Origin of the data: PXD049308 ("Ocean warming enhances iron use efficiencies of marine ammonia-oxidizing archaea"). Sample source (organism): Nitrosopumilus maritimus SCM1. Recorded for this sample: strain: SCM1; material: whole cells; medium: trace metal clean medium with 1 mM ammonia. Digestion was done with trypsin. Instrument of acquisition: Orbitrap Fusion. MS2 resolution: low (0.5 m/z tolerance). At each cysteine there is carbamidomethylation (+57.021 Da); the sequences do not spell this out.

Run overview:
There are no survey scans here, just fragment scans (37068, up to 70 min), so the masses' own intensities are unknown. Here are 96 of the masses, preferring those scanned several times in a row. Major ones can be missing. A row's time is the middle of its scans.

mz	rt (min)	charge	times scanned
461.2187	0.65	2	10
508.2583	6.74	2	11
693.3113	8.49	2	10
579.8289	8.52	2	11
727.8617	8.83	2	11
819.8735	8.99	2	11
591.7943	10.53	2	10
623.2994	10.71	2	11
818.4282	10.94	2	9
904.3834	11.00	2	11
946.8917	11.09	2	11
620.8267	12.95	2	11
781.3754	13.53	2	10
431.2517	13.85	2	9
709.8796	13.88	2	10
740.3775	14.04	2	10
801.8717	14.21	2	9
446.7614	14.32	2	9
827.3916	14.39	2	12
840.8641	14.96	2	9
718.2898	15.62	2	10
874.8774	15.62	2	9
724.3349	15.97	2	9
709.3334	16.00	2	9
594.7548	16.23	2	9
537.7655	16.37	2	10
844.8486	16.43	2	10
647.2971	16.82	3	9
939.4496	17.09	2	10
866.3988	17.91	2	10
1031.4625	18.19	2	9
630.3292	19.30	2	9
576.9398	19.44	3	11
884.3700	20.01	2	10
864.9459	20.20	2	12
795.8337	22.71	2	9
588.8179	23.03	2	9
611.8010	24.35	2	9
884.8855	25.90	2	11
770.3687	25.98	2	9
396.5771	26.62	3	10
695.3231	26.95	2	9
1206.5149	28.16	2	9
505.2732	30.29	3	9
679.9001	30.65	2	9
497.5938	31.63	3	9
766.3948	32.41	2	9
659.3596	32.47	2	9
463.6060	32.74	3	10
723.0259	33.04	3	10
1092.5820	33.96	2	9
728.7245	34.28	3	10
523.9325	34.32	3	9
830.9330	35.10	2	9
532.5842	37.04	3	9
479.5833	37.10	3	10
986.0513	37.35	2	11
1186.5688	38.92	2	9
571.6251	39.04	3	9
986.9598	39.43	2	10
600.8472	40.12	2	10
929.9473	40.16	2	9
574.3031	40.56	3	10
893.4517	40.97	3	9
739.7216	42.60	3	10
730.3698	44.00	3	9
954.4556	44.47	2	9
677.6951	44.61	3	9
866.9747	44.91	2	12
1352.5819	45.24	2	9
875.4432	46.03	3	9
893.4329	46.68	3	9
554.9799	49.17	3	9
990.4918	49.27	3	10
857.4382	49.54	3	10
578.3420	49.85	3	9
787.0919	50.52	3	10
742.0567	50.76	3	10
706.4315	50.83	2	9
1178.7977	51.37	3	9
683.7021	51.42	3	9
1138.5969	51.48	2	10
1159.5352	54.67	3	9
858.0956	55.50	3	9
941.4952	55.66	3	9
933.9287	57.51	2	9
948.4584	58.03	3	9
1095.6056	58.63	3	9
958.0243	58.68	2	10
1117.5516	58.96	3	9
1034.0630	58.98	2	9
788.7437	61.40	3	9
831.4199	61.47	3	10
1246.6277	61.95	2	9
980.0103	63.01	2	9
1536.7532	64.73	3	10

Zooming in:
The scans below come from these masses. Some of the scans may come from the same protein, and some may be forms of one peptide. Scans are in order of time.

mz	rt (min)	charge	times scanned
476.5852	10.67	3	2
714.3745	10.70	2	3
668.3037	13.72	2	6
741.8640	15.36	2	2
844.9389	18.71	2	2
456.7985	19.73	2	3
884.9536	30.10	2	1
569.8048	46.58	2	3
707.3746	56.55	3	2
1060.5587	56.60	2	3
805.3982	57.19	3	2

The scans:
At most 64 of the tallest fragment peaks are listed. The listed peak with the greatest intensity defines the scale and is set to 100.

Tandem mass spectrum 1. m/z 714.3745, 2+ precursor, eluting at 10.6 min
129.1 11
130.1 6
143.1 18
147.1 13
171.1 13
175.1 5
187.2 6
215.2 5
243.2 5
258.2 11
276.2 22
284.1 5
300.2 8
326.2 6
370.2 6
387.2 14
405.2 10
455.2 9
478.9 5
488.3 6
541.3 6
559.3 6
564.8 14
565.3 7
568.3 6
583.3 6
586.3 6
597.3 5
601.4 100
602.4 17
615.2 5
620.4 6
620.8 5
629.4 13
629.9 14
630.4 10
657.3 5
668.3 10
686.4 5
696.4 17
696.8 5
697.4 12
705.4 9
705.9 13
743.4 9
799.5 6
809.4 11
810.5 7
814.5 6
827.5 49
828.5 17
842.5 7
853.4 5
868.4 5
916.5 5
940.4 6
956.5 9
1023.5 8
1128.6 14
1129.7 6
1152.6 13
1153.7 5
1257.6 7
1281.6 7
Plausible peptides:
- GLEGDNKIPVEEK	secure
Source protein: DNA helicase (Nmar_0242, A9A310)
Assignments:
- y1-H2O, 129.1
- a2, 143.1
- y1, 147.1
- b2, 171.1
- y2-H2O, 258.2
- y2, 276.2
- b3, 300.2
- y3-H2O, 387.2
- y3, 405.2
- b5-NH3, 455.2
- y8²⁺, 478.9
- y10²⁺, 564.8
- b6-H2O, 568.3
- y5-H2O, 583.3
- b6, 586.3
- y5, 601.4
- y5 iso1, 602.4
- y11-H2O²⁺, 620.4
- y11²⁺, 629.4
- y6-H2O or b7-H2O, 696.4
- parent-H2O²⁺, 705.4
- a8, 799.5
- b8-H2O, 809.4
- b8, 827.5
- b8 iso1, 828.5
- y7, 842.5
- y8, 956.5
- b10, 1023.5
- y10, 1128.6
- y10 iso1, 1129.7
- b11, 1152.6
- b11 iso1, 1153.7
- y11, 1257.6
- b12, 1281.6

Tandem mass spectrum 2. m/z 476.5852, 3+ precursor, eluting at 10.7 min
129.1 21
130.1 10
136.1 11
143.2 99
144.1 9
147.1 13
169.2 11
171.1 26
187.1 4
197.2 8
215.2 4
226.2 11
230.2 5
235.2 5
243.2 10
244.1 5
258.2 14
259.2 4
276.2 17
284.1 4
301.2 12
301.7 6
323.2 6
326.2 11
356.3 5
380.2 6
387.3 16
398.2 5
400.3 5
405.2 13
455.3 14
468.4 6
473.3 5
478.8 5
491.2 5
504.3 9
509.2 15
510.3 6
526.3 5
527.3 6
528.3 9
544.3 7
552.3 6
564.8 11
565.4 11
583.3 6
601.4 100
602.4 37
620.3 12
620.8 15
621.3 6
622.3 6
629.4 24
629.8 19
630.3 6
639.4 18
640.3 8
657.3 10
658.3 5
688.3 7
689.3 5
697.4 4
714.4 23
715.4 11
The same neutral mass as scan 1, in a different charge state and at about the same time. Shared peaks include that scan's b2, y1, y2, y3, y5, y8²⁺, y10²⁺ and y11²⁺.
Plausible peptides:
- GLEGDNKIPVEEK	secure
Source protein: DNA helicase (Nmar_0242, A9A310)
Assignments:
- y1-H2O, 129.1
- a2, 143.2
- y1, 147.1
- b2, 171.1
- y2-H2O, 258.2
- y2, 276.2
- y5²⁺, 301.2
- y3-H2O, 387.3
- y3, 405.2
- y8²⁺, 478.8
- y4, 504.3
- y10²⁺, 564.8
- y5-H2O, 583.3
- y5, 601.4
- y5 iso1, 602.4
- y11²⁺, 629.4
- y6 or b7, 714.4

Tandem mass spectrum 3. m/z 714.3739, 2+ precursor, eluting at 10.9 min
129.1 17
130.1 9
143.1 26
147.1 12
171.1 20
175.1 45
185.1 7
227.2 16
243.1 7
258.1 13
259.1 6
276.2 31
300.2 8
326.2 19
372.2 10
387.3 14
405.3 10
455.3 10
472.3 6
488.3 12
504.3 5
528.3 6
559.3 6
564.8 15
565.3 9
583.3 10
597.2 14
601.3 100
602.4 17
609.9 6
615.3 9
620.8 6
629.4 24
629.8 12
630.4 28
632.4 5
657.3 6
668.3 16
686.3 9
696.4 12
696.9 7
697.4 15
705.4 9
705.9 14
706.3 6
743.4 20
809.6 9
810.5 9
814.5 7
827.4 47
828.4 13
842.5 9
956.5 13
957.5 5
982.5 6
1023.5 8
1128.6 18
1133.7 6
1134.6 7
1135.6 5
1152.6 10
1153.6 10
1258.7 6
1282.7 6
The same neutral mass as scan 2, at another charge and at about the same time. The peaks in common include scan 2's b2, y1, y2, y3, y4, y5, y10²⁺ and y11²⁺.
Plausible peptides:
- GLEGDNKIPVEEK	secure
Source protein: DNA helicase (Nmar_0242, A9A310)
Assignments:
- y1-H2O, 129.1
- a2, 143.1
- y1, 147.1
- b2, 171.1
- y2-H2O, 258.1
- y2, 276.2
- b3, 300.2
- y3, 405.3
- b5, 472.3
- y4, 504.3
- y10²⁺, 564.8
- y5-H2O, 583.3
- y5, 601.3
- y5 iso1, 602.4
- y11²⁺, 629.4
- a7 or y12²⁺, 686.3
- y6-H2O or b7-H2O, 696.4
- y6-NH3 or b7-NH3, 697.4
- parent-H2O²⁺, 705.4
- b8, 827.4
- b8 iso1, 828.4
- y7, 842.5
- y8, 956.5
- y8 iso1, 957.5
- b10, 1023.5
- y10, 1128.6
- b11-H2O, 1134.6
- b11, 1152.6

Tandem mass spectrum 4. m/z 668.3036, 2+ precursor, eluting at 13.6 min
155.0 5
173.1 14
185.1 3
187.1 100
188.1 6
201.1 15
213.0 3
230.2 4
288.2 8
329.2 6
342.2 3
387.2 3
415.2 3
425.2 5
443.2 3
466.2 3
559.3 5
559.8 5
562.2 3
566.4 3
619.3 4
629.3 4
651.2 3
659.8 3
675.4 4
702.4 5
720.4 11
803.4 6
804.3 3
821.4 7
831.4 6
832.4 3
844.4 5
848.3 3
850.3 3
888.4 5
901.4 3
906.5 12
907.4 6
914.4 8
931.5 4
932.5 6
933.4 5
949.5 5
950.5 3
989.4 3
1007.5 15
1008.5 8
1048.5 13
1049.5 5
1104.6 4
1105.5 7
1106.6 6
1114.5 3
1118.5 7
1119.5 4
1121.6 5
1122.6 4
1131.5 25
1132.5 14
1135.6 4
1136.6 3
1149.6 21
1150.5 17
Plausible peptides:
- AEQTGGYHGFTPA	secure
Source protein: Glyoxalase/bleomycin resistance protein/dioxygenase (Nmar_0853, A9A1B4)
Assignments:
- a2, 173.1
- y2, 187.1
- b2, 201.1
- y3, 288.2
- b3, 329.2
- y8²⁺, 425.2
- y6, 629.3
- y8-H2O, 831.4
- y8-H2O iso1, 832.4
- b8, 844.4
- y9-H2O, 888.4
- b9, 901.4
- y9, 906.5
- y9 iso1, 907.4
- y10, 1007.5
- y10 iso1, 1008.5
- b10, 1048.5
- b10 iso1, 1049.5
- y11-NH3, 1118.5
- y11-NH3 iso1, 1119.5
- a11, 1121.6
- b11-H2O, 1131.5
- y11, 1135.6
- y11 iso1, 1136.6
- b11, 1149.6
- b11 iso1, 1150.5

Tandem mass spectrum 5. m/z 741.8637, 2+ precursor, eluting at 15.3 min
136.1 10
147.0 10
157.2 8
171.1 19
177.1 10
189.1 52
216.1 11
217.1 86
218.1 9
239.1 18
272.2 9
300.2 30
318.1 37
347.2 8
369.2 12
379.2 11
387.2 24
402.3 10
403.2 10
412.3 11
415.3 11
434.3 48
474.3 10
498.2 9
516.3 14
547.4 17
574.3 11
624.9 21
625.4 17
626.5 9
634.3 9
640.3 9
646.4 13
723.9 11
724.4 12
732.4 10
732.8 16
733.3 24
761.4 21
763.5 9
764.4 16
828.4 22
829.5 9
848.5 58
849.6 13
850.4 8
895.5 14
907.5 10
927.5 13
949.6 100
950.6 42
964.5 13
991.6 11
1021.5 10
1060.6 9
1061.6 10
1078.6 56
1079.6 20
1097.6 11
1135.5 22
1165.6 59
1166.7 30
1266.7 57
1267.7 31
Plausible peptides:
- SETSETSDVISTVK	secure
Source protein: Tetratricopeptide TPR_2 repeat protein (Nmar_0351, A9A463)
Assignments:
- y1, 147.0
- a2, 189.1
- b2, 217.1
- b3-H2O, 300.2
- b3, 318.1
- y3, 347.2
- b4-H2O, 387.2
- y4, 434.3
- b5-H2O, 516.3
- y5, 547.4
- y6, 646.4
- parent-H2O²⁺, 732.8
- y7, 761.4
- y8, 848.5
- y8 iso1, 849.6
- y9, 949.6
- y9 iso1, 950.6
- a10, 1021.5
- y10-H2O, 1060.6
- y10-NH3, 1061.6
- y10, 1078.6
- y10 iso1, 1079.6
- y11, 1165.6
- y11 iso1, 1166.7
- y12, 1266.7
- y12 iso1, 1267.7

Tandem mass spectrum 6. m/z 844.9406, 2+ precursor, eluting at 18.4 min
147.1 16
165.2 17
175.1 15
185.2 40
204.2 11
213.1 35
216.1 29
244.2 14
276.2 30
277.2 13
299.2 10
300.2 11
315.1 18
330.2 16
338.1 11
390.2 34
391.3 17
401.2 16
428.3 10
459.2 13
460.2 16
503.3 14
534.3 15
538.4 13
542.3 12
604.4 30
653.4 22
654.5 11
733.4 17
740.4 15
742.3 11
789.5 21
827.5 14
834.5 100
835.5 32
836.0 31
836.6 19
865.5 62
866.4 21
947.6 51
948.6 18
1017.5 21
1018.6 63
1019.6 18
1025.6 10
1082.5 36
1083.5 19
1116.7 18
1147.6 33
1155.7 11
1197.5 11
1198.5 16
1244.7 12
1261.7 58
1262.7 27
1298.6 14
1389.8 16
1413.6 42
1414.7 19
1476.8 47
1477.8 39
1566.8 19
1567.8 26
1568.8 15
Plausible peptides:
- IVSQNEAITETINEK	secure
Source protein: Tetratricopeptide TPR_2 repeat protein (Nmar_0351, A9A463)
Assignments:
- y1, 147.1
- a2, 185.2
- b2, 213.1
- y2, 276.2
- b3, 300.2
- y3, 390.2
- b4, 428.3
- y4, 503.3
- b5, 542.3
- y5, 604.4
- b6-H2O, 653.4
- b6-H2O iso1, 654.5
- y6, 733.4
- b7, 742.3
- a8, 827.5
- y7, 834.5
- y7 iso1, 835.5
- parent-H2O²⁺, 836.0
- y8, 947.6
- y8 iso1, 948.6
- y9, 1018.6
- y9 iso1, 1019.6
- y10, 1147.6
- y11-NH3, 1244.7
- y11, 1261.7
- y11 iso1, 1262.7
- y12, 1389.8
- b13, 1413.6
- b13 iso1, 1414.7
- y13, 1476.8
- y13 iso1, 1477.8

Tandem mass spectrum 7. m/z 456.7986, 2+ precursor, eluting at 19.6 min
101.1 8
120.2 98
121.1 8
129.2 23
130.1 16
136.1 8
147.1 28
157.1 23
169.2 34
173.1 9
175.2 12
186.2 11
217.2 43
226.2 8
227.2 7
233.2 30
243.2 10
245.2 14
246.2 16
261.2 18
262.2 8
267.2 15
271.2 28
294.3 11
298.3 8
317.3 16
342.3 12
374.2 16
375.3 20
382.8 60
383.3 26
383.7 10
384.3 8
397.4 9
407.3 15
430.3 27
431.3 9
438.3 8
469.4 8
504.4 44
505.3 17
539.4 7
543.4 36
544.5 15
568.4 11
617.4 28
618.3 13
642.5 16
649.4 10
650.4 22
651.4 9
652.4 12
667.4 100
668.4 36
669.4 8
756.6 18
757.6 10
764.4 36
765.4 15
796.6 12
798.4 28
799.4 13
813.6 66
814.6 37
Plausible peptides:
- VGNVILAVK	secure
Source protein: Glyoxalase/bleomycin resistance protein/dioxygenase (Nmar_0853, A9A1B4)
Assignments:
- a2 or y1-H2O, 129.2
- y1, 147.1
- b2, 157.1
- a3, 243.2
- y2, 246.2
- b3, 271.2
- y3, 317.3
- a4, 342.3
- y8²⁺, 407.3
- y4, 430.3
- y4 iso1, 431.3
- y5, 543.4
- y5 iso1, 544.5
- y6, 642.5
- b7-H2O, 649.4
- b7-NH3, 650.4
- b7-NH3 iso1, 651.4
- b7, 667.4
- b7 iso1, 668.4
- y7, 756.6
- y7 iso1, 757.6
- y8-NH3, 796.6
- y8, 813.6
- y8 iso1, 814.6

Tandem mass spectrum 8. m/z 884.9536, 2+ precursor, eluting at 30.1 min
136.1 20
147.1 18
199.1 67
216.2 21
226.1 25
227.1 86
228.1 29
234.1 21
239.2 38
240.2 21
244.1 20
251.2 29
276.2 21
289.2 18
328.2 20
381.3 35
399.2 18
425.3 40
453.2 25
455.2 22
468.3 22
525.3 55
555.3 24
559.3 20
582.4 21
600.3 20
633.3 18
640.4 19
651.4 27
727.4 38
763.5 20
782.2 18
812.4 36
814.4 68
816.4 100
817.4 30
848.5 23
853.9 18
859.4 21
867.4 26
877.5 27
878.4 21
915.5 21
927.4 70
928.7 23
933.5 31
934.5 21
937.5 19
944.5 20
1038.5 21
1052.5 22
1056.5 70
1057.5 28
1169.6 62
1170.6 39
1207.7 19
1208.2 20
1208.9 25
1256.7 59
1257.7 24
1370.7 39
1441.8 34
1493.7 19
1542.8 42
Plausible peptides:
- ILTANSLELSSDGSFSK	secure
Source protein: Tetratricopeptide TPR_2 repeat protein (Nmar_0351, A9A463)
Assignments:
- y1, 147.1
- a2, 199.1
- y2-H2O, 216.2
- b2, 227.1
- y2, 234.1
- b3, 328.2
- y3, 381.3
- y4, 468.3
- y5, 525.3
- b6-H2O, 582.4
- b6, 600.3
- y6, 640.4
- y7, 727.4
- y8, 814.4
- y9, 927.4
- y10-H2O, 1038.5
- y10, 1056.5
- y10 iso1, 1057.5
- y11, 1169.6
- y11 iso1, 1170.6
- y12, 1256.7
- y12 iso1, 1257.7
- y13, 1370.7
- y14, 1441.8
- y15, 1542.8

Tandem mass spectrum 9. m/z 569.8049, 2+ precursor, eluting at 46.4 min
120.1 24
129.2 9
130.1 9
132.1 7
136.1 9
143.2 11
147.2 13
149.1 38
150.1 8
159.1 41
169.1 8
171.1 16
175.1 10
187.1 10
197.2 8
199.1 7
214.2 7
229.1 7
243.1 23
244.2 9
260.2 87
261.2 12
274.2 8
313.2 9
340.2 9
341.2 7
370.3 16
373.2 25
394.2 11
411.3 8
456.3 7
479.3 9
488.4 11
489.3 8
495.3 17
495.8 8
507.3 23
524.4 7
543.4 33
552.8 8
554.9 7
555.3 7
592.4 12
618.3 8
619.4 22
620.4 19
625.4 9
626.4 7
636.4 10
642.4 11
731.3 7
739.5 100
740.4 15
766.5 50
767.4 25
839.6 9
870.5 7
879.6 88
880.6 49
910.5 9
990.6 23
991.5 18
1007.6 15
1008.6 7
Plausible peptides:
- MQLFMDILK	secure
Source protein: DNA helicase (Nmar_0242, A9A310)
Assignments:
- imm. F, 120.1
- y1-H2O, 129.2
- y1, 147.2
- b2-NH3, 243.1
- b2 or y2, 260.2
- b3 or y3, 373.2
- y4, 488.4
- y5, 619.4
- y6, 766.5
- y6 iso1, 767.4
- y7, 879.6
- y7 iso1, 880.6
- y8-NH3, 990.6
- y8-NH3 iso1, 991.5
- y8, 1007.6
- y8 iso1, 1008.6

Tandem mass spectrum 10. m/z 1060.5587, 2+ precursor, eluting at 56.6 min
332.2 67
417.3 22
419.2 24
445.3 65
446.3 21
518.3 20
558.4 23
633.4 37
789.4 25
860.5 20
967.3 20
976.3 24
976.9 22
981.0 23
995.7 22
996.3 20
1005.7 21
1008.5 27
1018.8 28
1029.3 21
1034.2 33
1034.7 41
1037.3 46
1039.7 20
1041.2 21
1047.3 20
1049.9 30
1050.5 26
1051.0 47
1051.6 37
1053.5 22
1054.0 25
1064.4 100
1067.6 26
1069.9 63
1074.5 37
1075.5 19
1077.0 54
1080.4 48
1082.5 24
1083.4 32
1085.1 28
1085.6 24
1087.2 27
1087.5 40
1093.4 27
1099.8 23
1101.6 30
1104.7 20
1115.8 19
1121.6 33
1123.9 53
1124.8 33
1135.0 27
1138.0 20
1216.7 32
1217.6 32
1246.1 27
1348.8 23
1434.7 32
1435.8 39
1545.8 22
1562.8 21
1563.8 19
Plausible peptides:
- AIFLIQSMLQDAGVDVNTGK	secure
Source protein: DNA helicase (Nmar_0242, A9A310)
Assignments:
- b3, 332.2
- a4, 417.3
- y4, 419.2
- b4, 445.3
- b4 iso1, 446.3
- y5, 518.3
- b5, 558.4
- y6, 633.4
- y8, 789.4
- y9, 860.5
- parent-H2O²⁺, 1051.6
- y11-H2O, 1085.6
- y12, 1216.7
- y14, 1434.7
- y15-NH3, 1545.8
- y15, 1562.8
- y15 iso1, 1563.8

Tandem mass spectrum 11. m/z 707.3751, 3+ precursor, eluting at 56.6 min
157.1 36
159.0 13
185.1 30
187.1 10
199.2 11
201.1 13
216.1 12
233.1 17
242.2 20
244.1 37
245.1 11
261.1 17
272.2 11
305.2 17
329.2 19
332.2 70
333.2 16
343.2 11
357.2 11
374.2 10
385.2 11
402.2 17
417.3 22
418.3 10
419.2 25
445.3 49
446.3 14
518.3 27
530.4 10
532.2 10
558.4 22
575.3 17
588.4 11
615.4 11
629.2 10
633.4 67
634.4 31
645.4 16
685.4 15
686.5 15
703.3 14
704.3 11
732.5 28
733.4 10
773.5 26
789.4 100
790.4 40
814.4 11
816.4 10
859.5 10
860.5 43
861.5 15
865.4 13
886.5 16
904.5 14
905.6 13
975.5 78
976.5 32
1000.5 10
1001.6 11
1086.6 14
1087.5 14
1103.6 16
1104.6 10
Same neutral mass as scan 10, in a different charge state and at about the same time. The peaks in common include that scan's b3, b4, b5, y4, y5, y6, y8 and y9.
Plausible peptides:
- AIFLIQSMLQDAGVDVNTGK	secure
Source protein: DNA helicase (Nmar_0242, A9A310)
Assignments:
- a2, 157.1
- b2, 185.1
- y2-NH3, 187.1
- y3, 305.2
- b3, 332.2
- y4-NH3, 402.2
- a4, 417.3
- y4, 419.2
- b4, 445.3
- b4 iso1, 446.3
- y5, 518.3
- a5, 530.4
- b5, 558.4
- y6, 633.4
- y6 iso1, 634.4
- b6, 686.5
- y7, 732.5
- y7 iso1, 733.4
- b7, 773.5
- y8, 789.4
- y8 iso1, 790.4
- y9, 860.5
- y9 iso1, 861.5
- b8, 904.5
- y10, 975.5
- y10 iso1, 976.5
- y11-NH3, 1086.6
- y11, 1103.6
- y11 iso1, 1104.6

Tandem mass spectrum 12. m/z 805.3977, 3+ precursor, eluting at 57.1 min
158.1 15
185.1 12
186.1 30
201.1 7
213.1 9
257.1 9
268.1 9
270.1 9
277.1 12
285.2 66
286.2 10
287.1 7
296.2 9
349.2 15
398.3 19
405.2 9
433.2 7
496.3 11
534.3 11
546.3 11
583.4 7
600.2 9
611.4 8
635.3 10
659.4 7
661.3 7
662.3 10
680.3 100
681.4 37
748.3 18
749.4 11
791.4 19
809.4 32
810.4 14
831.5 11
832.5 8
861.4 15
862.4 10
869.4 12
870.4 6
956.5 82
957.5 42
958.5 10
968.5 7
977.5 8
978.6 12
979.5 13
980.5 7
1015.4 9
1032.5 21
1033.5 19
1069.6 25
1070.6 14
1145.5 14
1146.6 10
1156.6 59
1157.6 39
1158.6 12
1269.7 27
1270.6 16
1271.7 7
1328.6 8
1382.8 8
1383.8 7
Plausible peptides:
- NAVISDPDGYLISLFEPSFSDK	secure
Source protein: Glyoxalase/bleomycin resistance protein/dioxygenase (Nmar_0853, A9A1B4)
Assignments:
- a2, 158.1
- b2, 186.1
- a3, 257.1
- b3-NH3, 268.1
- b3, 285.2
- y3, 349.2
- b4, 398.3
- y7²⁺, 405.2
- y4, 496.3
- b6, 600.2
- y11²⁺, 635.3
- y6-H2O, 662.3
- y6, 680.3
- y6 iso1, 681.4
- y7-H2O, 791.4
- y7, 809.4
- y7 iso1, 810.4
- b9, 869.4
- b9 iso1, 870.4
- y8, 956.5
- y8 iso1, 957.5
- b10-NH3, 1015.4
- b10, 1032.5
- y9, 1069.6
- y9 iso1, 1070.6
- b11, 1145.5
- b11 iso1, 1146.6
- y10, 1156.6
- y10 iso1, 1157.6
- y11, 1269.7
- y11 iso1, 1270.6
- b13-NH3, 1328.6
- y12, 1382.8
- y12 iso1, 1383.8

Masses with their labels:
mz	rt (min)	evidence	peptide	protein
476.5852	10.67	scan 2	GLEGDNKIPVEEK	DNA helicase (A9A310)
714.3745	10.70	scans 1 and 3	GLEGDNKIPVEEK	DNA helicase (A9A310)
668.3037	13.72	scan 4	AEQTGGYHGFTPA	Glyoxalase/bleomycin resistance protein/dioxygenase (A9A1B4)
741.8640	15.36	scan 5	SETSETSDVISTVK	Tetratricopeptide TPR_2 repeat protein (A9A463)
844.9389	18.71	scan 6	IVSQNEAITETINEK	Tetratricopeptide TPR_2 repeat protein (A9A463)
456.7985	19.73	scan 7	VGNVILAVK	Glyoxalase/bleomycin resistance protein/dioxygenase (A9A1B4)
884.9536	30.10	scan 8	ILTANSLELSSDGSFSK	Tetratricopeptide TPR_2 repeat protein (A9A463)
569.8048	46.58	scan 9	MQLFMDILK	DNA helicase (A9A310)
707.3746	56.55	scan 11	AIFLIQSMLQDAGVDVNTGK	DNA helicase (A9A310)
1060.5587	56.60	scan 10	AIFLIQSMLQDAGVDVNTGK	DNA helicase (A9A310)
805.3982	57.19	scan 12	NAVISDPDGYLISLFEPSFSDK	Glyoxalase/bleomycin resistance protein/dioxygenase (A9A1B4)

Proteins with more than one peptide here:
- Scans 1, 2, 3, 9, 10 and 11: 3 peptides of DNA helicase (Nmar_0242, A9A310). These scans cover residues 597-616 and 633-654 of its 695 residues.
- Scans 4, 7 and 12: 3 peptides of Glyoxalase/bleomycin resistance protein/dioxygenase (Nmar_0853, A9A1B4). These scans cover residues 6-14 and 102-136 of its 136 residues.
- Scans 5, 6 and 8: 3 peptides of Tetratricopeptide TPR_2 repeat protein (Nmar_0351, A9A463). These scans cover residues 67-83, 304-318 and 491-504 of its 553 residues.